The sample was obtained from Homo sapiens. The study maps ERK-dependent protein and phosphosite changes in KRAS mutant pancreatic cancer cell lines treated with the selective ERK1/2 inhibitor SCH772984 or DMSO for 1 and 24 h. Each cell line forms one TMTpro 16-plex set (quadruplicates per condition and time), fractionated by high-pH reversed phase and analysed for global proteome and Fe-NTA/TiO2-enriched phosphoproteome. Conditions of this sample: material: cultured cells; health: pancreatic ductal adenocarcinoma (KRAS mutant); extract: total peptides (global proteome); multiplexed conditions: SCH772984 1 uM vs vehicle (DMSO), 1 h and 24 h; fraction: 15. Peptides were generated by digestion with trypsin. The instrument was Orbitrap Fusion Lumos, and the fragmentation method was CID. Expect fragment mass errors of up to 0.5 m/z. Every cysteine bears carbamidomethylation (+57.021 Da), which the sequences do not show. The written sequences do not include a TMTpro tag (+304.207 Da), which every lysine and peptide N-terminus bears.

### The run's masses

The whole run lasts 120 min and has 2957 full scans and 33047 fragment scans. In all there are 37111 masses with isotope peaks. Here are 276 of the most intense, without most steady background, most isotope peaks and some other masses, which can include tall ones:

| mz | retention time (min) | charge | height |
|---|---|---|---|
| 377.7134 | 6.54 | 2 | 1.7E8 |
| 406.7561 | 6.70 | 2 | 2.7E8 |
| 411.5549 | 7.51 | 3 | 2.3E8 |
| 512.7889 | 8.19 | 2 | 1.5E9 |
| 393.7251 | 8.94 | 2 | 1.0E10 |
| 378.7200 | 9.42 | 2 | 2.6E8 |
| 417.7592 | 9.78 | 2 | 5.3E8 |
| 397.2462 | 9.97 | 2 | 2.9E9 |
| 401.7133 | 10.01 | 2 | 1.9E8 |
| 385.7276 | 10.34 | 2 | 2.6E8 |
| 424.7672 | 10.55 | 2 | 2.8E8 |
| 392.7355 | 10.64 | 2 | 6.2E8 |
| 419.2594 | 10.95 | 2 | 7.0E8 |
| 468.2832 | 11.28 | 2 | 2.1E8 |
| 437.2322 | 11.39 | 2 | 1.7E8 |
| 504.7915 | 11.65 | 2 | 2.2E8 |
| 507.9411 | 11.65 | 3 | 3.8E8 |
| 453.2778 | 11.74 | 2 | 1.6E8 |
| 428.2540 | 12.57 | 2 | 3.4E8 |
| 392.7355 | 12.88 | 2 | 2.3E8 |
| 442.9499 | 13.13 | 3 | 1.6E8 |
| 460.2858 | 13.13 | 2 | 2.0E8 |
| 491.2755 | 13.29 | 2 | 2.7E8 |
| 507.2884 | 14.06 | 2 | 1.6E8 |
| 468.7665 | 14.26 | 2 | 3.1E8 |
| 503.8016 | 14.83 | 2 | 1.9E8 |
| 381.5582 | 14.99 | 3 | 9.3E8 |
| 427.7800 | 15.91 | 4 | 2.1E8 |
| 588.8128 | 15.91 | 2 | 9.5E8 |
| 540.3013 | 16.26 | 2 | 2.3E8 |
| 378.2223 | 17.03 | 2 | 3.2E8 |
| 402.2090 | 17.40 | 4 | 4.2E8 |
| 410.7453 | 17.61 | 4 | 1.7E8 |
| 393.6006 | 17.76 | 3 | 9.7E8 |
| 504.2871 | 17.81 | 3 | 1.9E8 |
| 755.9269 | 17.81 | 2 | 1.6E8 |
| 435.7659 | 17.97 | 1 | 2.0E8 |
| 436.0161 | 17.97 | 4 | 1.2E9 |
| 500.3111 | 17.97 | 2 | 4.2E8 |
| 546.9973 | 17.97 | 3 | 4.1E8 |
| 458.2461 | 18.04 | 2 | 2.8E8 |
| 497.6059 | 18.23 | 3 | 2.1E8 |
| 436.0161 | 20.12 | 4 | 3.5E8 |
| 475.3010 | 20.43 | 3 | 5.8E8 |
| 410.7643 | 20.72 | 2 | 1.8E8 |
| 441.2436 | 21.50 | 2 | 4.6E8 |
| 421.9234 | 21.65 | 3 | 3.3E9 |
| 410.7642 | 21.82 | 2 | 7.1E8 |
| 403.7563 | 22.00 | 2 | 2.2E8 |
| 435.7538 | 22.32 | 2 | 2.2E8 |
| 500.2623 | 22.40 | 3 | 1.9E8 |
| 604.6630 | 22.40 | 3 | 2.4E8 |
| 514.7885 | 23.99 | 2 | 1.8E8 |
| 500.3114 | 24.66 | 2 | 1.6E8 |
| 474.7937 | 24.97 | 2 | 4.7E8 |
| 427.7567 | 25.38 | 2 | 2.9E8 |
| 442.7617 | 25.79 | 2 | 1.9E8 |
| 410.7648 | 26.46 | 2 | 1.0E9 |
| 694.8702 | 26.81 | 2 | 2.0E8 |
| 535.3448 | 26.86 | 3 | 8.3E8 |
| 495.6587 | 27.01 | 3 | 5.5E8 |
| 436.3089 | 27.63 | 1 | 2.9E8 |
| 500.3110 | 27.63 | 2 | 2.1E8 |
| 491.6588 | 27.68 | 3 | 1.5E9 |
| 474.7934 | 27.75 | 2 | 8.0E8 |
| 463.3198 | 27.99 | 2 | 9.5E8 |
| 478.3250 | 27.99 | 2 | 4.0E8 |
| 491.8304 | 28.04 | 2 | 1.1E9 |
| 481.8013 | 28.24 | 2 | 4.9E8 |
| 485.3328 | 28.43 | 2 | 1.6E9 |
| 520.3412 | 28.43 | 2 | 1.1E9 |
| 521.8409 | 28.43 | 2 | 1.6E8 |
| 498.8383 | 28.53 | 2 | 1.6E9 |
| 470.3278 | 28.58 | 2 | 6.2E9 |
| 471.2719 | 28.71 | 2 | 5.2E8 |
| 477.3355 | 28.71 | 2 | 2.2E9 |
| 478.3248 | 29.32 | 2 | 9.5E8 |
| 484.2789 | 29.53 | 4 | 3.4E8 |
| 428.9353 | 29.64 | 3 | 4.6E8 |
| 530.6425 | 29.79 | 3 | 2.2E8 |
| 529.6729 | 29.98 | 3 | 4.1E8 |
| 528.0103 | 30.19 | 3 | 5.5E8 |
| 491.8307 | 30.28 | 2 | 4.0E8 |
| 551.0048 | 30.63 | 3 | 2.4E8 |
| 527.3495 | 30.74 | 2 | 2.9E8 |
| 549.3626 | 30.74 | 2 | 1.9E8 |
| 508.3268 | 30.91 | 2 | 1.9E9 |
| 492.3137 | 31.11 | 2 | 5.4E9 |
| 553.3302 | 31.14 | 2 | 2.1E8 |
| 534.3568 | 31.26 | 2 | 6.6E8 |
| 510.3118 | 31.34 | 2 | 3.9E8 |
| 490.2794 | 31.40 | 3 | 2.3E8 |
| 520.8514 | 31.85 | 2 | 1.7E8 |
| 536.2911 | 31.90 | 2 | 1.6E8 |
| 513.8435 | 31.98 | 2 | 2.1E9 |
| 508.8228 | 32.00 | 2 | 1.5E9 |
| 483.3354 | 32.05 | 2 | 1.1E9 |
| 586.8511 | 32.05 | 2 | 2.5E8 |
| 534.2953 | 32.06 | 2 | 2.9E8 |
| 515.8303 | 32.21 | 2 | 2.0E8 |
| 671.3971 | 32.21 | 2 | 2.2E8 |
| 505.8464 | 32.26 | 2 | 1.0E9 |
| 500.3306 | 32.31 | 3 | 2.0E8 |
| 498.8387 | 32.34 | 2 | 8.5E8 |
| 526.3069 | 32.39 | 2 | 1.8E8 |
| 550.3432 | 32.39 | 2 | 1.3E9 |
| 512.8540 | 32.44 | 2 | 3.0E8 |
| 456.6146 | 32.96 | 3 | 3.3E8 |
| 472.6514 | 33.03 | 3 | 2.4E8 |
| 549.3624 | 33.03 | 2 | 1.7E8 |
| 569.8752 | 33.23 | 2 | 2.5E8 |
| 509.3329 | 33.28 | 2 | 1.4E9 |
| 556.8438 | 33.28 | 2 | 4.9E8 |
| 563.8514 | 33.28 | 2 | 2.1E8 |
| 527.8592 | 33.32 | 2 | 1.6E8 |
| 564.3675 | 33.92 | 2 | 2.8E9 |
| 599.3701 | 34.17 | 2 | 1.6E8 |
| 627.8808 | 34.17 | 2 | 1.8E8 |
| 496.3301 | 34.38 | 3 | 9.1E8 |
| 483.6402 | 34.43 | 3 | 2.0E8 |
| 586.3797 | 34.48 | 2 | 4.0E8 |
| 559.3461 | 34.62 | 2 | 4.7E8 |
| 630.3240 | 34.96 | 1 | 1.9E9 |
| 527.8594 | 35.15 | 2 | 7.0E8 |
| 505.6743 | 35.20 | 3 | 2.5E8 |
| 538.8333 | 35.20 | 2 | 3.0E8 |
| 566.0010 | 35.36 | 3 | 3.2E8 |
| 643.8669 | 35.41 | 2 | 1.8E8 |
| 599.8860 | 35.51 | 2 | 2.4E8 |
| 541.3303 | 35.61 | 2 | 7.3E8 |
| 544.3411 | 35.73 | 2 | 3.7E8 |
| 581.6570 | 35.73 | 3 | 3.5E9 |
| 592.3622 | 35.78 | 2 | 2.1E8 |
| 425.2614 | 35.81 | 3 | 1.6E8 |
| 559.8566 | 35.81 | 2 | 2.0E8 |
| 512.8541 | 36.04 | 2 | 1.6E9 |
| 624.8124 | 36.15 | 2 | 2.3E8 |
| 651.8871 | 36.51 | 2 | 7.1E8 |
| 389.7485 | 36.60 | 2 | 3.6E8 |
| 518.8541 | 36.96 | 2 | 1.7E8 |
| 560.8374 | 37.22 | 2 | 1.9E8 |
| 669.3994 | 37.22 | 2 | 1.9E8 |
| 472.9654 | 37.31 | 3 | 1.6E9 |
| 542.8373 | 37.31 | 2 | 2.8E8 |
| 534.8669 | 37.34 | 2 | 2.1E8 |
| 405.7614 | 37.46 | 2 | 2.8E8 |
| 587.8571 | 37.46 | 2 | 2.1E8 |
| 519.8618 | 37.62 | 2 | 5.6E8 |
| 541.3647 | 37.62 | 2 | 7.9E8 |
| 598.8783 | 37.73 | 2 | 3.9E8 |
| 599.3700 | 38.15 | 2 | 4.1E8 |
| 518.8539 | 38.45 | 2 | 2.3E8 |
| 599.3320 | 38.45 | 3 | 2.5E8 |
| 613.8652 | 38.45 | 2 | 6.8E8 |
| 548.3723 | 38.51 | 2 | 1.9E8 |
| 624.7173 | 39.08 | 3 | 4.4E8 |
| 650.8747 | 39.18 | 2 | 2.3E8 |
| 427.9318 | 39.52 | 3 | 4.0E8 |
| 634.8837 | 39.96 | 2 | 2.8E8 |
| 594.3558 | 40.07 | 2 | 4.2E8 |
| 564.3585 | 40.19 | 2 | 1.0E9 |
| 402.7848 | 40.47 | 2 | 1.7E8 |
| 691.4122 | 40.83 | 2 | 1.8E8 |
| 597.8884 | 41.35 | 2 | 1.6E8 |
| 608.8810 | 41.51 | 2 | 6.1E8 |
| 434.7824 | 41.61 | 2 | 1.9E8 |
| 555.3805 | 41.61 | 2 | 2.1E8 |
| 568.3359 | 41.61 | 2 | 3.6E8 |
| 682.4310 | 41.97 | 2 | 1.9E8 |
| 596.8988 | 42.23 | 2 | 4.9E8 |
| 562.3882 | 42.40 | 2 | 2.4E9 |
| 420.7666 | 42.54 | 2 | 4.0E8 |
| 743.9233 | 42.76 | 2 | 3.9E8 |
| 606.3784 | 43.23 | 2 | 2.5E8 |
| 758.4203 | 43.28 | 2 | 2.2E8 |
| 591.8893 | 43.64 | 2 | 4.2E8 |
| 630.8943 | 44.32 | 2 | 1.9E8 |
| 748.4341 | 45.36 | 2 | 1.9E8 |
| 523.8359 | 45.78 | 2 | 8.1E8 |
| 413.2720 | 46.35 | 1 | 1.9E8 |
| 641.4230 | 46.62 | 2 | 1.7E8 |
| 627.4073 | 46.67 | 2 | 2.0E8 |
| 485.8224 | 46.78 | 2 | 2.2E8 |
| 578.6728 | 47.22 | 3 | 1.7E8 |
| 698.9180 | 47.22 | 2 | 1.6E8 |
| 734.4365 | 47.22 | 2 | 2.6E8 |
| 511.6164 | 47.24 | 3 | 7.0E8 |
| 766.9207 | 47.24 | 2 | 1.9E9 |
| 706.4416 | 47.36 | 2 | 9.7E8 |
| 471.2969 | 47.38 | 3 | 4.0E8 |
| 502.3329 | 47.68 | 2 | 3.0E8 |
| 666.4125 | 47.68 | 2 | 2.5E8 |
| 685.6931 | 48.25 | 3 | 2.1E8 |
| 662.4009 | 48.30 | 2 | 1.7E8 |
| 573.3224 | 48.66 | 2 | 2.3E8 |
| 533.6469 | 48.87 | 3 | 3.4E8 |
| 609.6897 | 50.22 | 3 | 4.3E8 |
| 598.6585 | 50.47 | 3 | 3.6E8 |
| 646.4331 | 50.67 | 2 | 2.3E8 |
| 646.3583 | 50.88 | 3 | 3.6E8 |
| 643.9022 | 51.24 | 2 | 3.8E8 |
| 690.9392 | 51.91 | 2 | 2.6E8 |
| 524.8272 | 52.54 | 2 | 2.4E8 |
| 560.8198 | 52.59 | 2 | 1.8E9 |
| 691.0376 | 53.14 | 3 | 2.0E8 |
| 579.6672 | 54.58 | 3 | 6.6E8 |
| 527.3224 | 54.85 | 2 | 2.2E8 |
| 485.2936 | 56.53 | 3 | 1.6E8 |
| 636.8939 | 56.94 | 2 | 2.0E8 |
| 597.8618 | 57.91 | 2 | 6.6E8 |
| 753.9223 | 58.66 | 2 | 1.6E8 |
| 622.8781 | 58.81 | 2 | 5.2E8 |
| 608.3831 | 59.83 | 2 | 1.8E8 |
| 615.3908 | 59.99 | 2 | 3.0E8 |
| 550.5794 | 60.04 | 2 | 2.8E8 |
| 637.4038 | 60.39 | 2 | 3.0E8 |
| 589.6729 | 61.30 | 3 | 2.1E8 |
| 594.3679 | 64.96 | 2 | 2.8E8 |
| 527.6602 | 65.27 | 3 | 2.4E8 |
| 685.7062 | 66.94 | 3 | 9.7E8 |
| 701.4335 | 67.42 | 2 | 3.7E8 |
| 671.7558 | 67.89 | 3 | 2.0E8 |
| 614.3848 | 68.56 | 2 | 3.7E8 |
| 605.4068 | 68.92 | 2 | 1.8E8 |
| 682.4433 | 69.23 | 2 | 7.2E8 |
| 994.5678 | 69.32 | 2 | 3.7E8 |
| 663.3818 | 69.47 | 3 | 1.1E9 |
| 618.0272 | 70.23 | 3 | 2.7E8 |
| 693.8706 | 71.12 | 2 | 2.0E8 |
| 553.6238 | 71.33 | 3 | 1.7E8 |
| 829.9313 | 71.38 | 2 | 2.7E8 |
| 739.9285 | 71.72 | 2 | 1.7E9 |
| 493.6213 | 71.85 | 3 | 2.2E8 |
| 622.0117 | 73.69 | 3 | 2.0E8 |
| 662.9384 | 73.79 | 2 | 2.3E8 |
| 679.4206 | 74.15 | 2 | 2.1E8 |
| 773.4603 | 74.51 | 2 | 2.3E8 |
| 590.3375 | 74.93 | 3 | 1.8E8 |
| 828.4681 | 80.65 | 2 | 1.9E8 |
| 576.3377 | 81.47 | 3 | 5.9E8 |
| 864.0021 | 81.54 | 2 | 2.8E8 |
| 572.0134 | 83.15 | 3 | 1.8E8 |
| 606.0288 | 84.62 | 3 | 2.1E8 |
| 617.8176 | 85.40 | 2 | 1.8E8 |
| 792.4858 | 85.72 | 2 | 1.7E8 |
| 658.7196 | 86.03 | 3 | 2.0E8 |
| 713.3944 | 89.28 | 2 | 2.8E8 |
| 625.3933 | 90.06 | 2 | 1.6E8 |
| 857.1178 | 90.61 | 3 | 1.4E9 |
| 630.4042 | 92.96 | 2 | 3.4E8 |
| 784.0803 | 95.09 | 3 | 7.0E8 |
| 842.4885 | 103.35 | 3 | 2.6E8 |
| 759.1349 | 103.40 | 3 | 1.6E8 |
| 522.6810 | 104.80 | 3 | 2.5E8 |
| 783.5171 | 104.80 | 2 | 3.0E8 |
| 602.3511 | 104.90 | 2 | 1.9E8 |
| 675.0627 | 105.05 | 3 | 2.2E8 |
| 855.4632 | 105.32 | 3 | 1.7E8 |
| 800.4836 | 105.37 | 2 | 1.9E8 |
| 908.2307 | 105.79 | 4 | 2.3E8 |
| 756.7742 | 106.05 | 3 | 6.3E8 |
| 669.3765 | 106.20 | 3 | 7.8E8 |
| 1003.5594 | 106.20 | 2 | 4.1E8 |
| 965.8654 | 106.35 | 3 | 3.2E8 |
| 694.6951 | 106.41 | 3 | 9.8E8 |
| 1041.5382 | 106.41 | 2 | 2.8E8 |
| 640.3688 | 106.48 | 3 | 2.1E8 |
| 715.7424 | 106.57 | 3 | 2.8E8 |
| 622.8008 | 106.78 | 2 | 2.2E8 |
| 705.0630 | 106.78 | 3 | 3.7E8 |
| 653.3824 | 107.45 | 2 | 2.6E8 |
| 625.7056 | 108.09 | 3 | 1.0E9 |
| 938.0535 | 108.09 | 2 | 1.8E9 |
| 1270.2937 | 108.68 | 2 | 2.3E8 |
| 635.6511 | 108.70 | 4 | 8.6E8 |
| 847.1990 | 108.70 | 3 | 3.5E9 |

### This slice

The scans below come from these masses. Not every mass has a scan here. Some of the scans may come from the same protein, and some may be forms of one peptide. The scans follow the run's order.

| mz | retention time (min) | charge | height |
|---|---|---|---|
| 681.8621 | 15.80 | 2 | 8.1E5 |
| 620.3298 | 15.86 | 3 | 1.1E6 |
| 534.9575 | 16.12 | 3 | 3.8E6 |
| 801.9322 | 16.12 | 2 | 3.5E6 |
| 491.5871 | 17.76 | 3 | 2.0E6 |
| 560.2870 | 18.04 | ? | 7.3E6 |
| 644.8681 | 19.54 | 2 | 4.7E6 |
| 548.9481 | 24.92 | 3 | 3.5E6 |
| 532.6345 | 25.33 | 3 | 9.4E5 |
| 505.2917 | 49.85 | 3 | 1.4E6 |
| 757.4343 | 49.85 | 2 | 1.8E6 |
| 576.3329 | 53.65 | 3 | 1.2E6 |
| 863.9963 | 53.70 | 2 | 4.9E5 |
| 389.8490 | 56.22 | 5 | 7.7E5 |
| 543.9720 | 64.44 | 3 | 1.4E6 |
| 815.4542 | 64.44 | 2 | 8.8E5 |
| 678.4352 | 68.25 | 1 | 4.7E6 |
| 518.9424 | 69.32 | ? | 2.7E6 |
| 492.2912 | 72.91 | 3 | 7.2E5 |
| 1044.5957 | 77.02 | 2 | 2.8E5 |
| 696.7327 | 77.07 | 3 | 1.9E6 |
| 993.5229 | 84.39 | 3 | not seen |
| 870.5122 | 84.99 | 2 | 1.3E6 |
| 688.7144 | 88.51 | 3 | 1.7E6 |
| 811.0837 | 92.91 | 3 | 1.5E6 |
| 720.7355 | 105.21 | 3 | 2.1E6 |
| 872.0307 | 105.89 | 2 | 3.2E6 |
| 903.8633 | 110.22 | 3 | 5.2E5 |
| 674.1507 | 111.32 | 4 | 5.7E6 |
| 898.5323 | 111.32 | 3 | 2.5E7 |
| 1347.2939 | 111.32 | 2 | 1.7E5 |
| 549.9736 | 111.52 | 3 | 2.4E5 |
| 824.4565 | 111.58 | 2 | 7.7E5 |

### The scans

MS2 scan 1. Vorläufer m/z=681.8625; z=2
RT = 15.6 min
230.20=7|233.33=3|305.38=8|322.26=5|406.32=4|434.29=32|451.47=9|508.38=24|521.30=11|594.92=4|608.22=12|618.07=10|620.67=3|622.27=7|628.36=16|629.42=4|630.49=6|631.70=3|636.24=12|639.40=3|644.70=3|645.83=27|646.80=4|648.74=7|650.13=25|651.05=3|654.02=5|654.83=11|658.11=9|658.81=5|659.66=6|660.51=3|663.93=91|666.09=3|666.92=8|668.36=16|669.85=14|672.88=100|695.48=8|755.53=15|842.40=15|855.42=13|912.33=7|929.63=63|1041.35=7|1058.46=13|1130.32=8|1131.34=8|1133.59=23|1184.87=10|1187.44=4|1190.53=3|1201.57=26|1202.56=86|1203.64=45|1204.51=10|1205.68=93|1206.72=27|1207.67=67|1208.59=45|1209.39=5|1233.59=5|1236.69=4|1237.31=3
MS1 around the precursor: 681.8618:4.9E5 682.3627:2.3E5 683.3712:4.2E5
Likeliest peptide: ESSSCGK (99%)
Peak labels:
- 406.32: a1
- 434.29: b1
- 451.47: y1
- 508.38: y2
- 521.30: b2
- 608.22: b3
- 668.36: y3
- 672.88: parent-H2O^2+
- 695.48: b4
- 755.53: y4
- 842.40: y5
- 855.42: b5
- 929.63: y6

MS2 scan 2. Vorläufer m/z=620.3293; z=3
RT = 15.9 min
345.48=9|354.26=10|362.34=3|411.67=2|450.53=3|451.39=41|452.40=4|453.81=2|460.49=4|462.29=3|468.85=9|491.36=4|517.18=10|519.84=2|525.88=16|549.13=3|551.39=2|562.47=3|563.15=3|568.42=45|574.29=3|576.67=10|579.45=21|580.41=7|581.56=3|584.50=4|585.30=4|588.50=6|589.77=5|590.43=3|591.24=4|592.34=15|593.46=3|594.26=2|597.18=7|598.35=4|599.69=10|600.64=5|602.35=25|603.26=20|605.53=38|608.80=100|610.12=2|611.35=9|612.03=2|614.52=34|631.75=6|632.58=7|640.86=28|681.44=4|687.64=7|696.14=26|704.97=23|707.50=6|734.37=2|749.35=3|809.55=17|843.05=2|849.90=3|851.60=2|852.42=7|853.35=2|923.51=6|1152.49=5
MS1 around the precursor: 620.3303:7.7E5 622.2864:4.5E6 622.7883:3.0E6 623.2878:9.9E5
Likeliest peptide: SSTTQNN[+0.9840]NQQK (55%); or SSTTQNNN[+0.9840]QQK (40%)
The peaks do not settle the modification site.
Peak labels (best match):
- 354.26: y3^2+
- 451.39: y1
- 452.40: y1 13C
- 468.85: y5^2+
- 519.84: b7^2+
- 525.88: y6^2+
- 576.67: b8^2+
- 579.45: y2
- 614.52: parent-H2O^3+
- 681.44: b4
- 696.14: b10-H2O^2+
- 704.97: b10^2+
- 707.50: y3
- 809.55: b5
- 923.51: b6
- 1152.49: b8

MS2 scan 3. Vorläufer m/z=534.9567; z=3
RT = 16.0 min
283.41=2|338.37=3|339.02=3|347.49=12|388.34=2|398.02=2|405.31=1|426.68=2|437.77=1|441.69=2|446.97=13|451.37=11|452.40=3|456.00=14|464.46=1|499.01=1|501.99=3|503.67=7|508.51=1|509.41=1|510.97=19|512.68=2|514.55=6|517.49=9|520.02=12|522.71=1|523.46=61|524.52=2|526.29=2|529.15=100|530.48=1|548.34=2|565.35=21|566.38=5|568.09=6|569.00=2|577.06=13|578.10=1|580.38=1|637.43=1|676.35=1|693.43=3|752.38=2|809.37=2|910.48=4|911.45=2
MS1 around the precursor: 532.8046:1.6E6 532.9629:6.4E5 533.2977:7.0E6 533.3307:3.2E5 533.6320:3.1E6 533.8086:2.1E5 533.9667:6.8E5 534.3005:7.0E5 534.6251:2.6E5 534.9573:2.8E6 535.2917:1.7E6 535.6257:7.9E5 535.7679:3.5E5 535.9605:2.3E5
Likeliest peptide: SSTGDGTQNK (99%)
Peak labels:
- 347.49: y3^2+
- 446.97: b7-H2O^2+
- 451.37: y1
- 452.40: y1 13C
- 456.00: b7^2+
- 510.97: b8-H2O^2+
- 520.02: b8^2+
- 529.15: parent-H2O^3+
- 565.35: y2
- 566.38: y2 13C
- 577.06: b9^2+
- 693.43: y3
- 752.38: b5
- 809.37: b6
- 910.48: b7
- 911.45: b7 13C

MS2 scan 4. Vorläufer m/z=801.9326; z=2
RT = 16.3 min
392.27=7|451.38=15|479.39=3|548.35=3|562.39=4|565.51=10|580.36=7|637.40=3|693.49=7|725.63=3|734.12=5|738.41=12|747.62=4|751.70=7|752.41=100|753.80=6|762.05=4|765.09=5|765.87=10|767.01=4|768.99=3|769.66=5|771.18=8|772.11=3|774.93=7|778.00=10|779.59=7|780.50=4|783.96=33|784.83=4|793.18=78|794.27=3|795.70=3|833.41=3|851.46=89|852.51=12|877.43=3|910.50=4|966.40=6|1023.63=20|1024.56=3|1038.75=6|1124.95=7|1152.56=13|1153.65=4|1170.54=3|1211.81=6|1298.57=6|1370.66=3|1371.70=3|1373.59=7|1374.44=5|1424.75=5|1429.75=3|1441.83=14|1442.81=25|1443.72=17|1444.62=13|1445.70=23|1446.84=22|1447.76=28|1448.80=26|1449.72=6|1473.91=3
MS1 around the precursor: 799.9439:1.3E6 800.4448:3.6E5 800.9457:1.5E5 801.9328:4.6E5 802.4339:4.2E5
Same neutral mass as scan 3, in a different charge state and at about the same time. The peaks in common include that scan's b5, b7, y1, y2 and y3.
Likeliest peptide: SSTGDGTQNK (99%)
Peak labels:
- 392.27: b1
- 451.38: y1
- 479.39: b2
- 548.35: y2-NH3
- 562.39: b3-H2O
- 565.51: y2
- 580.36: b3
- 637.40: b4
- 693.49: y3
- 752.41: b5
- 793.18: parent-H2O^2+
- 851.46: y5
- 852.51: y5 13C
- 910.50: b7
- 1023.63: y7
- 1024.56: y7 13C
- 1152.56: b9
- 1153.65: b9 13C

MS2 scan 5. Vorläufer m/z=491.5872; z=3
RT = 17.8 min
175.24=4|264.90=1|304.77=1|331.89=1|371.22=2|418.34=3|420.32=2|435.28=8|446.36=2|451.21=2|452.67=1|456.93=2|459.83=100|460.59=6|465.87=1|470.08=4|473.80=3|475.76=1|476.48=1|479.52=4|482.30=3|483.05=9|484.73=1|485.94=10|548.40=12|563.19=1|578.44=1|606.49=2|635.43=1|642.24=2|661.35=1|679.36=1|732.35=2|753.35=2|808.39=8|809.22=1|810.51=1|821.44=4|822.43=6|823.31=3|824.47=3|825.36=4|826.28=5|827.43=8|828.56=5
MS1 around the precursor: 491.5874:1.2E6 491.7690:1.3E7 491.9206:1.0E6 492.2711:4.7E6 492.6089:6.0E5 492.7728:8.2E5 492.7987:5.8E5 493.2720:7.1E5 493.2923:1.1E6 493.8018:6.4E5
Likeliest peptide: TYYVNHESR (90%)
Peak labels:
- 175.24: y1
- 371.22: y6^2+
- 485.94: parent-H2O^3+

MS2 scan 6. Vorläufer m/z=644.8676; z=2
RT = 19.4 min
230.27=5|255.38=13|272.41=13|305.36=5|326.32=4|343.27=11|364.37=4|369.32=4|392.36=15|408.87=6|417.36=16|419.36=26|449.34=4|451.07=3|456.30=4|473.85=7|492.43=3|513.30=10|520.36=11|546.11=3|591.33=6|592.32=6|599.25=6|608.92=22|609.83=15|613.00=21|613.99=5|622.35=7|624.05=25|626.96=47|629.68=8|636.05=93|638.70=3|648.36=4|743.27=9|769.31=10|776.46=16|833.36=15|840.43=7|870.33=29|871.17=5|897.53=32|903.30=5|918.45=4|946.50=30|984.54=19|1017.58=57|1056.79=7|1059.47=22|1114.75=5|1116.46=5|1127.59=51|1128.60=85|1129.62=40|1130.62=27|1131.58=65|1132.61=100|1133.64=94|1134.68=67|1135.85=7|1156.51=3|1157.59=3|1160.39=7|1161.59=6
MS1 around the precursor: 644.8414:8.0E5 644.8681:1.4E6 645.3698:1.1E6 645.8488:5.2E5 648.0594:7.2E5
Likeliest peptide: SGAQQGLAPR (99%)
Peak labels:
- 343.27: y3
- 364.37: a1
- 392.36: b1
- 449.34: b2
- 456.30: y4
- 492.43: a3
- 513.30: y5
- 520.36: b3
- 636.05: parent-H2O^2+
- 648.36: b4
- 769.31: y7
- 776.46: b5
- 833.36: b6
- 840.43: y8
- 897.53: y9
- 946.50: b7
- 1017.58: b8
- 1114.75: b9

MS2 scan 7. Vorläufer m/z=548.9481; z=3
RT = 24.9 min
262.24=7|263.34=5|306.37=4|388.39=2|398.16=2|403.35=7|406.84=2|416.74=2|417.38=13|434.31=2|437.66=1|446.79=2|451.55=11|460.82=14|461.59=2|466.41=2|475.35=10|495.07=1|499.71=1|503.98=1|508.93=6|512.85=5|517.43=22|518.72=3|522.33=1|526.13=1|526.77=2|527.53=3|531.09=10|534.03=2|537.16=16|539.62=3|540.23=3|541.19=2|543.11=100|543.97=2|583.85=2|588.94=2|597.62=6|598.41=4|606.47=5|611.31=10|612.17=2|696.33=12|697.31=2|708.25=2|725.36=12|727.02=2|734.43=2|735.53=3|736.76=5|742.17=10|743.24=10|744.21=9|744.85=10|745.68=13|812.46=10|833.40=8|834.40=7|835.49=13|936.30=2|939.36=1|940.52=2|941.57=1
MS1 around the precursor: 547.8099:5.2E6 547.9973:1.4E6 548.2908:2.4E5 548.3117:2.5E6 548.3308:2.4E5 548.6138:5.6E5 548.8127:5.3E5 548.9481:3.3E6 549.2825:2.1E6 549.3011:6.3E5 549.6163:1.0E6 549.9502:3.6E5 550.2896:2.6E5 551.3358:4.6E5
Likeliest peptide: EFDHSNCK (99%)
Peak labels:
- 406.84: y4^2+
- 417.38: b4^2+
- 460.82: b5^2+
- 475.35: y5^2+
- 543.11: parent-H2O^3+
- 606.47: y7^2+
- 611.31: y2
- 612.17: y2 13C
- 696.33: b3
- 697.31: b3 13C
- 725.36: y3
- 812.46: y4
- 833.40: b4

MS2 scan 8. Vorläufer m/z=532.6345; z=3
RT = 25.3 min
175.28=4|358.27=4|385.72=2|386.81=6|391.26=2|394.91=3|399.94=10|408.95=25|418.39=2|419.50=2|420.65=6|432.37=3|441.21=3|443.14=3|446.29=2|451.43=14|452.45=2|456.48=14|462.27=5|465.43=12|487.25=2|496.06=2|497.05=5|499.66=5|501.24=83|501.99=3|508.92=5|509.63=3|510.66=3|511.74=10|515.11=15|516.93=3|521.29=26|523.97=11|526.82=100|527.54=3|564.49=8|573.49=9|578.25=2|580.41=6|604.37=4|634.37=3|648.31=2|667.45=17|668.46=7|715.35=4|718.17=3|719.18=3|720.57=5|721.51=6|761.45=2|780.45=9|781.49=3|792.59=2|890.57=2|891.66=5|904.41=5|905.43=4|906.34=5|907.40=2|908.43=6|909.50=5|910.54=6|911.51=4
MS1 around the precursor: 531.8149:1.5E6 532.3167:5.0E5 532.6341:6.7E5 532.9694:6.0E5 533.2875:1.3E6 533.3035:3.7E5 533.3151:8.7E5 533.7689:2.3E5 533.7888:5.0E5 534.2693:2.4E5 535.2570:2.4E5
Likeliest peptide: TDGHTLSEK (99%)
Peak labels:
- 358.27: b4^2+
- 399.94: b5-H2O^2+
- 408.95: b5^2+
- 451.43: y1
- 452.45: y1 13C
- 456.48: b6-H2O^2+
- 465.43: b6^2+
- 501.24: y6-H2O^2+ or y6-NH3^2+
- 508.92: b7^2+
- 521.29: b2
- 526.82: parent-H2O^3+
- 573.49: b8^2+
- 580.41: y2
- 667.45: y3
- 668.46: y3 13C
- 715.35: b4
- 780.45: y4
- 781.49: y4 13C

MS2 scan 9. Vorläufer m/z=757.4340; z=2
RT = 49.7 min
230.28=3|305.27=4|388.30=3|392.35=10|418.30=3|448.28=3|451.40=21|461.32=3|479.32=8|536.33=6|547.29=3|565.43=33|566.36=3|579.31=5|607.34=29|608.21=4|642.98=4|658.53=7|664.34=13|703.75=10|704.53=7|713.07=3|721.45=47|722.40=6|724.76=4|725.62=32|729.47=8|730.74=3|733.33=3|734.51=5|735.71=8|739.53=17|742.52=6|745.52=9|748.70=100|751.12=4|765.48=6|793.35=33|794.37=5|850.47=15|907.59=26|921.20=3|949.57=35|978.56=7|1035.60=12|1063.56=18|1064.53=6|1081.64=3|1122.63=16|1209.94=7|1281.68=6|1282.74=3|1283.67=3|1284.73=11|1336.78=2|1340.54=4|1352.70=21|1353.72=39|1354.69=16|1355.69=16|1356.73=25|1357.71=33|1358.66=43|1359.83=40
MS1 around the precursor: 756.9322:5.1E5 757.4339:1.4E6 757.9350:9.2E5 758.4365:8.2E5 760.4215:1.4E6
Likeliest peptide: SSGAWGVNK (99%)
Peak labels:
- 392.35: b1
- 451.40: y1
- 461.32: b2-H2O
- 479.32: b2
- 536.33: b3
- 547.29: y2-H2O
- 565.43: y2
- 566.36: y2 13C
- 579.31: a4
- 607.34: b4
- 608.21: b4 13C
- 664.34: y3
- 721.45: y4
- 722.40: y4 13C
- 748.70: parent-H2O^2+
- 765.48: a5
- 793.35: b5
- 794.37: b5 13C
- 850.47: b6
- 907.59: y5
- 949.57: b7
- 978.56: y6
- 1035.60: y7
- 1063.56: b8
- 1064.53: b8 13C
- 1122.63: y8

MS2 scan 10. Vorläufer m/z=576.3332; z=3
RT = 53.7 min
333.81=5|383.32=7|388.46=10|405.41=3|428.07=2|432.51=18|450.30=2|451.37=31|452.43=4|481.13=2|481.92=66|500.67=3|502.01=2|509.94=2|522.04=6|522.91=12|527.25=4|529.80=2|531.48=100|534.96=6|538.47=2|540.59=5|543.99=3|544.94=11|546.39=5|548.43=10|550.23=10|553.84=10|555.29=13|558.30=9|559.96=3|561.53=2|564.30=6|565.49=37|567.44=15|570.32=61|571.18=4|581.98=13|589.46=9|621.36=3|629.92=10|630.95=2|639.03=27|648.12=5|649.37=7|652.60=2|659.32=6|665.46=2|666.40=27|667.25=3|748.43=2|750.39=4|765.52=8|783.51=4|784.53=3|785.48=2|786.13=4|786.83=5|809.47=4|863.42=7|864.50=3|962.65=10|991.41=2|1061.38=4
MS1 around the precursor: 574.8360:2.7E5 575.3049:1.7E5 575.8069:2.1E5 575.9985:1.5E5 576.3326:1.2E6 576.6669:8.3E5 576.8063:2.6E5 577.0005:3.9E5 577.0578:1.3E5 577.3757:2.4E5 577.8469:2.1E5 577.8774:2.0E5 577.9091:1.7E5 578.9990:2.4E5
Likeliest peptide: N[+0.9840]GGSEIVVTNK (95%)
Peak labels:
- 432.51: b6^2+
- 451.37: y1
- 452.43: y1 13C
- 481.92: b7^2+
- 531.48: b8^2+
- 544.94: y7-H2O^2+
- 548.43: y2-NH3
- 553.84: y7^2+
- 565.49: y2
- 570.32: parent-H2O^3+
- 581.98: b9^2+
- 621.36: b4
- 629.92: b10-H2O^2+
- 639.03: b10^2+
- 649.37: y3-NH3
- 666.40: y3
- 667.25: y3 13C
- 750.39: b5
- 765.52: y4
- 863.42: b6
- 962.65: b7

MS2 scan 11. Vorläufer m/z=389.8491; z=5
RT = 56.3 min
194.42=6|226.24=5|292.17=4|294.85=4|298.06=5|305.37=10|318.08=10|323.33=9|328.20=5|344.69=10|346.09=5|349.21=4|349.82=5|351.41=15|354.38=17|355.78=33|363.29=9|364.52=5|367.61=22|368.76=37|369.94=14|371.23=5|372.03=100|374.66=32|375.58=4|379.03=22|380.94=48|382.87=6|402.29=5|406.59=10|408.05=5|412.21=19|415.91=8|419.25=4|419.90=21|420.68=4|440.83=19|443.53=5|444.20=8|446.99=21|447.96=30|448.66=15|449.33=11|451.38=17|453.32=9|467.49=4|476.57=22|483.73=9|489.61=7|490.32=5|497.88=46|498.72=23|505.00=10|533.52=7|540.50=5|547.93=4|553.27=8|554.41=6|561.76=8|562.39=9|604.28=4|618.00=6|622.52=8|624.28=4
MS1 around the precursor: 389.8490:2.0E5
Likeliest peptide: not identified

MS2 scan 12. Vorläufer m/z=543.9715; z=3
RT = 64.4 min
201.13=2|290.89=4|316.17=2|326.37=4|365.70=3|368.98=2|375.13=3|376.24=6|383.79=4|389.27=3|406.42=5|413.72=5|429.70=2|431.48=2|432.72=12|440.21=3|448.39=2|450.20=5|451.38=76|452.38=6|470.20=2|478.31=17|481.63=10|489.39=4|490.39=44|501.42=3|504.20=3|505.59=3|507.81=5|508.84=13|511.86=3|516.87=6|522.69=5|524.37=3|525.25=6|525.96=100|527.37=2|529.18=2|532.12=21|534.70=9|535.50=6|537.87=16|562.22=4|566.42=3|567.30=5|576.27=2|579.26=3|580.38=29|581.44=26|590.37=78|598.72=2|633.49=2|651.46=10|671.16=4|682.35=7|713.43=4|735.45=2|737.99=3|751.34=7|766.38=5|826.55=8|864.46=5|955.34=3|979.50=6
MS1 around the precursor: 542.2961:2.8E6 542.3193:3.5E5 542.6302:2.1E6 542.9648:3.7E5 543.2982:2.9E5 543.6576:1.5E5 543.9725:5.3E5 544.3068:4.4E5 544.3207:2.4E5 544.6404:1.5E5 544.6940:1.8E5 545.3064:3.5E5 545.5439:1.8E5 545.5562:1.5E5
Likeliest peptide: ALDM[+15.9949]LDAEK (99%)
Peak labels:
- 383.79: y4^2+
- 432.72: b5^2+
- 440.21: y5^2+
- 451.38: y1
- 452.38: y1 13C
- 481.63: b6-H2O^2+ or b6-NH3^2+
- 489.39: b2
- 490.39: b6^2+
- 525.96: b7^2+
- 537.87: parent-H2O^3+
- 580.38: y2
- 590.37: b8^2+
- 651.46: y3
- 751.34: b4
- 766.38: y4
- 864.46: b5
- 979.50: b6

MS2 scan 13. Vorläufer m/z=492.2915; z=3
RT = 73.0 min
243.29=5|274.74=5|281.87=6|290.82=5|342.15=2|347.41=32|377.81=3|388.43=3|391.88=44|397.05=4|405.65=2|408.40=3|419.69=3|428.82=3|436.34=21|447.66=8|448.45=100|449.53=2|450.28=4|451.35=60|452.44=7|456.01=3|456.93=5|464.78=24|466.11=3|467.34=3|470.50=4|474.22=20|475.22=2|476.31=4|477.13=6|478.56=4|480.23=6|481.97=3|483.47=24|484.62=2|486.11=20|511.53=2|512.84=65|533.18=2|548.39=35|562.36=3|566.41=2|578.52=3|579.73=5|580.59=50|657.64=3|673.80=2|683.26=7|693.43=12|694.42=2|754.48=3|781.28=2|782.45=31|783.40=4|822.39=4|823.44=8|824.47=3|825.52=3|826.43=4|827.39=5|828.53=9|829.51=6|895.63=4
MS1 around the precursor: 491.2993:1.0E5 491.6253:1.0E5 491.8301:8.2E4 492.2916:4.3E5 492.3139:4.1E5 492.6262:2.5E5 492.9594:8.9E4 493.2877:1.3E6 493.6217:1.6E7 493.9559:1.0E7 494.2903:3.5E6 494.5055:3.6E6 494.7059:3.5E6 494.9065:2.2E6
Likeliest peptide: ACFVLEK (75%); or FAQMLEK (20%)
Another sequence also explains some of the peaks.
Peak labels (best match):
- 347.41: y3^2+
- 391.88: b4^2+
- 448.45: b5^2+
- 451.35: y1
- 452.44: y1 13C
- 512.84: b6^2+
- 562.36: y2-H2O
- 693.43: y3
- 694.42: y3 13C
- 782.45: b4
- 783.40: b4 13C

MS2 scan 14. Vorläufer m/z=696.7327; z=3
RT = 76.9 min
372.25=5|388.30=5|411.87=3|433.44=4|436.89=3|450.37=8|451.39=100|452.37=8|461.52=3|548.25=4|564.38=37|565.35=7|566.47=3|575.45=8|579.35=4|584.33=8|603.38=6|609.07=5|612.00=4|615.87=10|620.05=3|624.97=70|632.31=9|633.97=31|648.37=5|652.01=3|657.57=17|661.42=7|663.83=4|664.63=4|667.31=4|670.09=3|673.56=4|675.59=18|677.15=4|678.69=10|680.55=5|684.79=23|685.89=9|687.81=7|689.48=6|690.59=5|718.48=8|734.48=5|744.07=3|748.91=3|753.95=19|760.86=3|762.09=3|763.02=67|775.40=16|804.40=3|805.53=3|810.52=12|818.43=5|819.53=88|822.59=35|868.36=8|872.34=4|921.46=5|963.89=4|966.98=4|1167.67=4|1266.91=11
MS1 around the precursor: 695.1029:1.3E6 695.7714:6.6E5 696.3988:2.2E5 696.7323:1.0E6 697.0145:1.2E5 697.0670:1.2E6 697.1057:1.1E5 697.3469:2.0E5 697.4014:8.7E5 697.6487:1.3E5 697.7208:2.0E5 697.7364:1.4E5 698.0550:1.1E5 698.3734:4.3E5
Likeliest peptide: QGLDGPPPTVEELK (99%)
Peak labels:
- 451.39: y1
- 452.37: y1 13C
- 564.38: y2
- 565.35: y2 13C
- 584.33: b9^2+
- 603.38: b3
- 609.07: y8^2+
- 624.97: b10-H2O^2+
- 633.97: b10^2+
- 657.57: y9^2+
- 675.59: y3-H2O
- 718.48: b4
- 753.95: b12-H2O^2+
- 763.02: b12^2+
- 775.40: b5
- 805.53: y4-NH3
- 810.52: b13-H2O^2+
- 819.53: b13^2+
- 822.59: y4
- 1167.67: b9
- 1266.91: b10

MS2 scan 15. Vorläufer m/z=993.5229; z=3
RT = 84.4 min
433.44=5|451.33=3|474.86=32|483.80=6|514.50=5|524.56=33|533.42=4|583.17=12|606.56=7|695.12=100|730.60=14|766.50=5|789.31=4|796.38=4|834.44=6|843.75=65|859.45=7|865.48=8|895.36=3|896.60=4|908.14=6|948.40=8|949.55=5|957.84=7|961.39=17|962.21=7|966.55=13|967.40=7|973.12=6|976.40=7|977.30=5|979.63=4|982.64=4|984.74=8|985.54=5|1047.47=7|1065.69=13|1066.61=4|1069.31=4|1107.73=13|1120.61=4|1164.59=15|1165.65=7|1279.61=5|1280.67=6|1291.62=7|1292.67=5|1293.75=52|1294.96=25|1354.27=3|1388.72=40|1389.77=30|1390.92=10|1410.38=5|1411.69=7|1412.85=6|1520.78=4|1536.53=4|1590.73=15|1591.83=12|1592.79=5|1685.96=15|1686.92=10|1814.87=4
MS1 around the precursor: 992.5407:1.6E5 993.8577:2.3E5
Likeliest peptide: TVTCVTVVEPEAPPSPDVLQAATHR (99%)
Peak labels:
- 524.56: y15-H2O^3+ or b7-H2O^2+
- 583.17: b8^2+
- 606.56: b3
- 695.12: y13^2+
- 730.60: y14^2+
- 766.50: b4
- 796.38: y7
- 843.75: y16^2+
- 865.48: b5
- 895.36: y8
- 908.14: y17^2+
- 957.84: y18^2+
- 966.55: b6
- 967.40: b6 13C
- 1065.69: b7
- 1066.61: b7 13C
- 1107.73: y10
- 1164.59: b8
- 1165.65: b8 13C
- 1291.62: y12
- 1292.67: y12 13C
- 1293.75: b9
- 1388.72: y13
- 1389.77: y13 13C
- 1590.73: b12
- 1591.83: b12 13C
- 1685.96: y16
- 1686.92: y16 13C
- 1814.87: y17

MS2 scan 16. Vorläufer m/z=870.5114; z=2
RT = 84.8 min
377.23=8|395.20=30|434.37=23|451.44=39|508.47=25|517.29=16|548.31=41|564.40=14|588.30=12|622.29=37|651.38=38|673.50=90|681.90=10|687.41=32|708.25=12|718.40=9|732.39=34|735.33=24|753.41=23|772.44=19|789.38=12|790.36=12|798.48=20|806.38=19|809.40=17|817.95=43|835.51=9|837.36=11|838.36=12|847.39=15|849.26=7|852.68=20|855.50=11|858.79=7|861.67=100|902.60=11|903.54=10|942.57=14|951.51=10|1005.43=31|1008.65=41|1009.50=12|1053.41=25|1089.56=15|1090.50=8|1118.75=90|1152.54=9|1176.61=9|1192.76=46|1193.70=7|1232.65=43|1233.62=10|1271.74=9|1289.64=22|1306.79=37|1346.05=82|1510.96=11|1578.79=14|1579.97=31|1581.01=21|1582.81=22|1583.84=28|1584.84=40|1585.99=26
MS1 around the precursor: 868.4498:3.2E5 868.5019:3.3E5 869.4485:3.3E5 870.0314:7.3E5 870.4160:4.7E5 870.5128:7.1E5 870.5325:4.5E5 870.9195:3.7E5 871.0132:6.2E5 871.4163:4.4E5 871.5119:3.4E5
Likeliest peptide: ENPSPLFSIK (99%)
Peak labels:
- 434.37: b1
- 451.44: y1
- 548.31: b2
- 564.40: y2
- 651.38: y3
- 732.39: b4
- 798.48: y4
- 861.67: parent-H2O^2+
- 942.57: b6
- 1008.65: y6
- 1009.50: y6 13C
- 1089.56: b7
- 1090.50: b7 13C
- 1176.61: b8
- 1192.76: y8
- 1193.70: y8 13C
- 1271.74: b9-H2O
- 1289.64: b9
- 1306.79: y9

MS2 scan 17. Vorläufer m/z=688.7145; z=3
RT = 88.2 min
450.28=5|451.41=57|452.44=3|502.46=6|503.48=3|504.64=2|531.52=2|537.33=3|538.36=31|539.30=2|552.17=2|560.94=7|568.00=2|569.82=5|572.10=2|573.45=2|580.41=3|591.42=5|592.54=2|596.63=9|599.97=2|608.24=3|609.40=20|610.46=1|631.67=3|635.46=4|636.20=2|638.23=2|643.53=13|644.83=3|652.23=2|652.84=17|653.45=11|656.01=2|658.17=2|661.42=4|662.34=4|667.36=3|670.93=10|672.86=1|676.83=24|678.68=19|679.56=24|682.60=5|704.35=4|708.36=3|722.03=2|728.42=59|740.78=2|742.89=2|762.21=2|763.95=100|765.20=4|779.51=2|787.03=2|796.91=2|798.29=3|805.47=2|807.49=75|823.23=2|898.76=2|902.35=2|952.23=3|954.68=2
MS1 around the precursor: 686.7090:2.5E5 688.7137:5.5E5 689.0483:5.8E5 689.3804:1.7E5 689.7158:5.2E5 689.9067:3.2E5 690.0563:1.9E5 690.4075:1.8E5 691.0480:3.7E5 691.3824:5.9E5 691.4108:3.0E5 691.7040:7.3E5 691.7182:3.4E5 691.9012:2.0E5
Likeliest peptide: AQTVTDSMFAVASK (99%)
Peak labels:
- 451.41: y1
- 452.44: y1 13C
- 538.36: y2
- 539.30: y2 13C
- 591.42: y3-H2O
- 592.54: y3-H2O 13C
- 609.40: y3
- 610.46: y3 13C
- 643.53: b9^2+
- 678.68: b10^2+
- 704.35: b4
- 708.36: y4
- 728.42: b11^2+
- 763.95: b12^2+
- 779.51: y5
- 807.49: b13^2+

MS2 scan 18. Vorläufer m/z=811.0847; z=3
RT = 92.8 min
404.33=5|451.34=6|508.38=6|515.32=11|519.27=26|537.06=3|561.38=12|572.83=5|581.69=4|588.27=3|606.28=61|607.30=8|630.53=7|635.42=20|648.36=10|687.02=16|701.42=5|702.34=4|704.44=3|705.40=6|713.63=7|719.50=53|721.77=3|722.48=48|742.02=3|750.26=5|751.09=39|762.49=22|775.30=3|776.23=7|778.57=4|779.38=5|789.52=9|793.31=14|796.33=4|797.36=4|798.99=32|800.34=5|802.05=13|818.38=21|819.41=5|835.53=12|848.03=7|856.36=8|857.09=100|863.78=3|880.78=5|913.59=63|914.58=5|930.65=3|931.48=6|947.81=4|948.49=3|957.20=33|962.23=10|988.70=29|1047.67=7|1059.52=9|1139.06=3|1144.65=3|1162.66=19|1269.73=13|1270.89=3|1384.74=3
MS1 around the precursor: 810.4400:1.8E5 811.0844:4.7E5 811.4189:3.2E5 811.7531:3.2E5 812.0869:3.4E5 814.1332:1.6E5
Likeliest peptide: GAGASGGPSTDPLAGLVLSDNDR (99%)
Peak labels:
- 404.33: y3
- 519.27: y4
- 561.38: b4
- 572.83: b11-H2O^2+
- 588.27: y5-H2O
- 606.28: y5
- 607.30: y5 13C
- 635.42: y12^2+
- 648.36: b5
- 687.02: b13^2+
- 701.42: y6-H2O
- 705.40: b6
- 719.50: y6
- 722.48: b14^2+
- 742.02: b15-H2O^2+
- 751.09: b15^2+
- 762.49: b7
- 800.34: y7-H2O
- 818.38: y7
- 819.41: y7 13C
- 835.53: y16^2+
- 848.03: b17-H2O^2+
- 857.09: b17^2+
- 913.59: b18^2+
- 931.48: y8
- 957.20: b19^2+
- 988.70: y9
- 1047.67: b10
- 1059.52: y10
- 1144.65: b11-H2O
- 1162.66: b11
- 1269.73: y12
- 1270.89: y12 13C
- 1384.74: y13

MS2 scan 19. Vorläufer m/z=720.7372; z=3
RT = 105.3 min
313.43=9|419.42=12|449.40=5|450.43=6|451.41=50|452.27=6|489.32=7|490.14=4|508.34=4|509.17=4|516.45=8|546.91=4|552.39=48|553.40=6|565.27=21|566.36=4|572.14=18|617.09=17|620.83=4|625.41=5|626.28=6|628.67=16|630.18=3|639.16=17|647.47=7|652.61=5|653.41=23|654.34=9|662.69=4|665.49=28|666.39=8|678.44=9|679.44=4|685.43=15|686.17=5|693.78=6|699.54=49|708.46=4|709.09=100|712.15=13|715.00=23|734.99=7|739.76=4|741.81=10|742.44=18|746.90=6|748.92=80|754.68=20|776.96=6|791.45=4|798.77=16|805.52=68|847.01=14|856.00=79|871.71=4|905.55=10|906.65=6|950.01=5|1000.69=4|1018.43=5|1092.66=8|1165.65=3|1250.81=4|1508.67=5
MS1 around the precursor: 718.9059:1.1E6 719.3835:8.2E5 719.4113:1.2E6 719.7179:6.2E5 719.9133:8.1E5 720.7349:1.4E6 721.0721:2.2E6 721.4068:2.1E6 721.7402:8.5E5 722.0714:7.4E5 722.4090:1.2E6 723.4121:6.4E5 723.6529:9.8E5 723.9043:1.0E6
Likeliest peptide: NPHPSSAFLNLIGFVSR (99%)
Peak labels:
- 419.42: b1 or b5^2+
- 508.34: y4
- 516.45: b2
- 565.27: y5
- 566.36: y5 13C
- 572.14: b8^2+
- 625.41: a3
- 628.67: b9^2+
- 653.41: b3
- 654.34: b3 13C
- 662.69: y12^2+
- 678.44: y6
- 679.44: y6 13C
- 685.43: b10^2+
- 715.00: parent-H2O^3+
- 741.81: b11^2+
- 754.68: y14^2+
- 791.45: y7
- 798.77: b12^2+
- 871.71: y16^2+
- 905.55: y8
- 906.65: y8 13C
- 950.01: b15^2+
- 1000.69: y9-H2O
- 1018.43: y9
- 1165.65: y10

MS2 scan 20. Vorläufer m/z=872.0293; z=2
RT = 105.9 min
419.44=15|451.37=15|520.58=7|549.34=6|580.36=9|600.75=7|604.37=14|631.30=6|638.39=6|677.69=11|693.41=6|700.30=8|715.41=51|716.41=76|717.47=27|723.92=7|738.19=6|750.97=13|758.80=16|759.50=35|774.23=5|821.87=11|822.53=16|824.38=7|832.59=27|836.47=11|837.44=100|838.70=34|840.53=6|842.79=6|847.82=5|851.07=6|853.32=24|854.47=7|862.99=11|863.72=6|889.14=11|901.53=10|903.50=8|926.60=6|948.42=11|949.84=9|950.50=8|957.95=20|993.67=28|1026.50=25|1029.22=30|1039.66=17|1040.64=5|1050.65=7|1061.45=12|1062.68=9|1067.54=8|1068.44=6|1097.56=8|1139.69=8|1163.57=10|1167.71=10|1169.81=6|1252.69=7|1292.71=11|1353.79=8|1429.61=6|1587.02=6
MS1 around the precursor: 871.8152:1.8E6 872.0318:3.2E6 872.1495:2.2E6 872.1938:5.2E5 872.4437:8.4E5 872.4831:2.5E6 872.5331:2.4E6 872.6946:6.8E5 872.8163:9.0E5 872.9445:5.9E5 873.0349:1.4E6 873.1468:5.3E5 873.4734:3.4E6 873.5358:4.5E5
Likeliest peptide: SVLIGEFLEK (99%)
Peak labels:
- 451.37: y1
- 580.36: y2
- 604.37: b3
- 693.41: y3
- 717.47: b4
- 822.53: y4-H2O
- 840.53: y4
- 862.99: parent-H2O^2+
- 903.50: b6
- 1026.50: y6
- 1050.65: b7
- 1139.69: y7
- 1163.57: b8
- 1252.69: y8
- 1292.71: b9

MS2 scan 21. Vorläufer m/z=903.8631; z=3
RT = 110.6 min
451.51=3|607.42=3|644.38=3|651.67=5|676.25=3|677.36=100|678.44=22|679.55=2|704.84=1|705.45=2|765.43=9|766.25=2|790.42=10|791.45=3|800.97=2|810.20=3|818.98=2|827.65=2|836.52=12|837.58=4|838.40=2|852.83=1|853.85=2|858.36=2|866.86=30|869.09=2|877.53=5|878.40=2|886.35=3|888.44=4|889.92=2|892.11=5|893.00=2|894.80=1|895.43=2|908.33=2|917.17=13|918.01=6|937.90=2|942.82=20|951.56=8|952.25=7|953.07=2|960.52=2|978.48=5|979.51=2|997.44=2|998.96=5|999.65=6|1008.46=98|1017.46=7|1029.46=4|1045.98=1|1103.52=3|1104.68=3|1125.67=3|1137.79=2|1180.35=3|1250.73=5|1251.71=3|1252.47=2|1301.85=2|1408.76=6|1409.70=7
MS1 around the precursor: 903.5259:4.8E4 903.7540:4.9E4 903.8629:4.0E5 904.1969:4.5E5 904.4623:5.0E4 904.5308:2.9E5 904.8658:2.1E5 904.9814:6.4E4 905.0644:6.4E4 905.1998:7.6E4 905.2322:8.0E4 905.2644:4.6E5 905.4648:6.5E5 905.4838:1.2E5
Likeliest peptide: VM[+15.9949]TIAPGLFGTPLLTSLPEK (99%)
Peak labels:
- 677.36: y3
- 678.44: y3 13C
- 765.43: b4
- 766.25: b4 13C
- 790.42: y4
- 791.45: y4 13C
- 836.52: b5
- 837.58: b5 13C
- 866.86: b14^2+
- 877.53: y5
- 878.40: y5 13C
- 917.17: b15^2+
- 951.56: b16-H2O^2+
- 978.48: y6
- 979.51: y6 13C
- 1008.46: b17-H2O^2+
- 1103.52: b8
- 1250.73: b9
- 1251.71: b9 13C
- 1301.85: y9
- 1408.76: b11

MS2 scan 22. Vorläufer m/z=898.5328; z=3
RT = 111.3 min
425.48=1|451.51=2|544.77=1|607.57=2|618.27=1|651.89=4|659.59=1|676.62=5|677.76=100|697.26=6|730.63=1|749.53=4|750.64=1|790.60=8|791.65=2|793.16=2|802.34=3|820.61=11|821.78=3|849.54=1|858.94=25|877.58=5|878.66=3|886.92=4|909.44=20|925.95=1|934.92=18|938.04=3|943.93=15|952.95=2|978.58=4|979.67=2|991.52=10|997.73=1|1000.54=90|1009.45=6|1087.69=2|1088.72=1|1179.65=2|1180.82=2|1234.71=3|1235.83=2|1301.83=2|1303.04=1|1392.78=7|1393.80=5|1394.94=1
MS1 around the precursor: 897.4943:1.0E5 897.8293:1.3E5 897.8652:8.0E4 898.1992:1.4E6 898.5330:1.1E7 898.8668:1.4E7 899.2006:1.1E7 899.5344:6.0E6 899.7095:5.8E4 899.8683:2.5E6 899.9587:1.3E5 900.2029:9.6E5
Compared with scan 21, this peptide measures about 15.99 Da lighter. Recurring here: that scan's y3, y4, y5 and y6. Moved by the same mass: that scan's b4 to 749.53, b5 to 820.61, b8 to 1087.69, b9 to 1234.71, b11 to 1392.78.
Likeliest peptide: VMTIAPGLFGTPLLTSLPEK (99%)
Peak labels:
- 677.76: y3
- 697.26: b11^2+
- 749.53: b4
- 750.64: b4 13C
- 790.60: y4
- 791.65: y4 13C
- 820.61: b5
- 821.78: b5 13C
- 858.94: b14^2+
- 877.58: y5
- 878.66: y5 13C
- 909.44: b15^2+
- 938.04: y15^2+
- 943.93: b16-H2O^2+
- 978.58: y6
- 979.67: y6 13C
- 1000.54: b17-H2O^2+
- 1009.45: b17^2+
- 1087.69: b8
- 1088.72: b8 13C
- 1234.71: b9
- 1235.83: b9 13C
- 1392.78: b11
- 1393.80: b11 13C

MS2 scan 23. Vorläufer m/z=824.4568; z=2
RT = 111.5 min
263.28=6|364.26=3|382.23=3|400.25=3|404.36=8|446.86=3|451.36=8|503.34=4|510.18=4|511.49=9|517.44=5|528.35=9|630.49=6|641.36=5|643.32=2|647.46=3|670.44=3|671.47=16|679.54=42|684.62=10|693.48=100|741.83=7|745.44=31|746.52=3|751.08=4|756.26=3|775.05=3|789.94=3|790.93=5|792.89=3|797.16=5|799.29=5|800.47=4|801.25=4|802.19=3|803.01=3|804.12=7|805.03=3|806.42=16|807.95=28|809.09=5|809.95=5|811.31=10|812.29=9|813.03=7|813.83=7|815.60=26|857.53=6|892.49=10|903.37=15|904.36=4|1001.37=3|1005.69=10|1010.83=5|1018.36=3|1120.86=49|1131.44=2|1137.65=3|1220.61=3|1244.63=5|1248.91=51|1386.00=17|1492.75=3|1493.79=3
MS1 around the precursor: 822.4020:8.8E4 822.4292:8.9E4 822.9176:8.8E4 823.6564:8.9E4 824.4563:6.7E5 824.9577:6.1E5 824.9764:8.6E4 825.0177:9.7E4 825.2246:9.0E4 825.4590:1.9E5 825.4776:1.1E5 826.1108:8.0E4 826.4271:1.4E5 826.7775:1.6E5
Likeliest peptide: VLLDFLDQHPF (99%)
Peak labels:
- 263.28: y2
- 382.23: y3-H2O
- 400.25: y3
- 404.36: b1
- 511.49: y4-NH3
- 517.44: b2
- 528.35: y4
- 630.49: b3
- 643.32: y5
- 684.62: b9-H2O^2+
- 693.48: b9^2+
- 745.44: b4
- 746.52: b4 13C
- 815.60: parent-H2O^2+
- 892.49: b5
- 903.37: y7
- 904.36: y7 13C
- 1005.69: b6
- 1120.86: b7
- 1244.63: y10
- 1248.91: b8
- 1386.00: b9

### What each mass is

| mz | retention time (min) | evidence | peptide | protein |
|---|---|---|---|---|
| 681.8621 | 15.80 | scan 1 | ESSSCGK | RNMT |
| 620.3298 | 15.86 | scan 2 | SSTTQNN[+0.9840]NQQK (site uncertain) | CNOT2 |
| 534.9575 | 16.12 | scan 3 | SSTGDGTQNK | RNMT |
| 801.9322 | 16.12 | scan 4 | SSTGDGTQNK | RNMT |
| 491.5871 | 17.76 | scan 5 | TYYVNHESR | NEDD4 |
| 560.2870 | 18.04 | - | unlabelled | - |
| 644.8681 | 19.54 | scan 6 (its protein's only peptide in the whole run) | SGAQQGLAPR | CCDC9B (rests on one peptide) |
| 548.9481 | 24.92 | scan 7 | EFDHSNCK | LRRC42 |
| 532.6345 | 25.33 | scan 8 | TDGHTLSEK | CNOT2 |
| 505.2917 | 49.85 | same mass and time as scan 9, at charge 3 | SSGAWGVNK | BUB1 |
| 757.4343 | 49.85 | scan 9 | SSGAWGVNK | BUB1 |
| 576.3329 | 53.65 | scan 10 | N[+0.9840]GGSEIVVTNK | NEDD4 |
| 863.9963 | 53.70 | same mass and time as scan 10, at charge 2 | N[+0.9840]GGSEIVVTNK | NEDD4 |
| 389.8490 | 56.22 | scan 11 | unlabelled | - |
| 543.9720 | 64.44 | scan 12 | ALDM[+15.9949]LDAEK | XPO5 |
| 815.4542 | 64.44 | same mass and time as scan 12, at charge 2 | ALDM[+15.9949]LDAEK | XPO5 |
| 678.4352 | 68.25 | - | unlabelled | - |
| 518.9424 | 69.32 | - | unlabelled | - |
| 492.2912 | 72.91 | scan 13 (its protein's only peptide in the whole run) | ACFVLEK (uncertain) | MAGED1, if the peptide is right (rests on one peptide) |
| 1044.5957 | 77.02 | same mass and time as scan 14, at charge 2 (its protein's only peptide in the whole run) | QGLDGPPPTVEELK | TNFAIP2 (rests on one peptide) |
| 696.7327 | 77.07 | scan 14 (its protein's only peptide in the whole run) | QGLDGPPPTVEELK | TNFAIP2 (rests on one peptide) |
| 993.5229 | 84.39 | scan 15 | TVTCVTVVEPEAPPSPDVLQAATHR | PHRF1 |
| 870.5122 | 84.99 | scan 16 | ENPSPLFSIK | PHRF1 |
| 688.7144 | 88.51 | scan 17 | AQTVTDSMFAVASK | BUB1 |
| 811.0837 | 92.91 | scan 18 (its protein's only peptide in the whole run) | GAGASGGPSTDPLAGLVLSDNDR | MAPK7 (rests on one peptide) |
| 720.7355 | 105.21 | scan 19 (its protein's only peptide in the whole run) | NPHPSSAFLNLIGFVSR | BLVRA (rests on one peptide) |
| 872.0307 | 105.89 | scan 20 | SVLIGEFLEK | RNMT |
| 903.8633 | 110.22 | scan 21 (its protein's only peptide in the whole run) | VM[+15.9949]TIAPGLFGTPLLTSLPEK | HSD17B10 (rests on one peptide) |
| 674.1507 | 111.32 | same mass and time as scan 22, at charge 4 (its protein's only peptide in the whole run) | VMTIAPGLFGTPLLTSLPEK | HSD17B10 (rests on one peptide) |
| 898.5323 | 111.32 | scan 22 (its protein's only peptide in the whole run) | VMTIAPGLFGTPLLTSLPEK | HSD17B10 (rests on one peptide) |
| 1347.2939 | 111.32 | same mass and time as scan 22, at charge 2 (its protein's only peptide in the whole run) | VMTIAPGLFGTPLLTSLPEK | HSD17B10 (rests on one peptide) |
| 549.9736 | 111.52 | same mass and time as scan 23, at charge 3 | VLLDFLDQHPF | IPO11 |
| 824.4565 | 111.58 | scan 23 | VLLDFLDQHPF | IPO11 |

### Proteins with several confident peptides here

- Scans 1, 3, 4 and 20: 3 peptides of mRNA cap guanine-N(7) methyltransferase (RNMT, O43148). These scans cover residues 69-75, 117-126 and 181-190 of its 476 residues.
- Scans 2 and 8: 2 peptides of CCR4-NOT transcription complex subunit 2 (CNOT2, Q9NZN8). These scans cover residues 4-12 and 322-332 of its 540 residues.
- Scans 5 and 10: 2 peptides of E3 ubiquitin-protein ligase NEDD4 (NEDD4, P46934). These scans cover residues 626-634 and 1136-1146 of its 1319 residues.
- Scans 9 and 17: 2 peptides of Mitotic checkpoint serine/threonine-protein kinase BUB1 (BUB1, O43683). These scans cover residues 390-403 and 510-518 of its 1085 residues.
- Scans 15 and 16: 2 peptides of PHD and RING finger domain-containing protein 1 (PHRF1, Q9P1Y6). These scans cover residues 811-820 and 959-983 of its 1649 residues.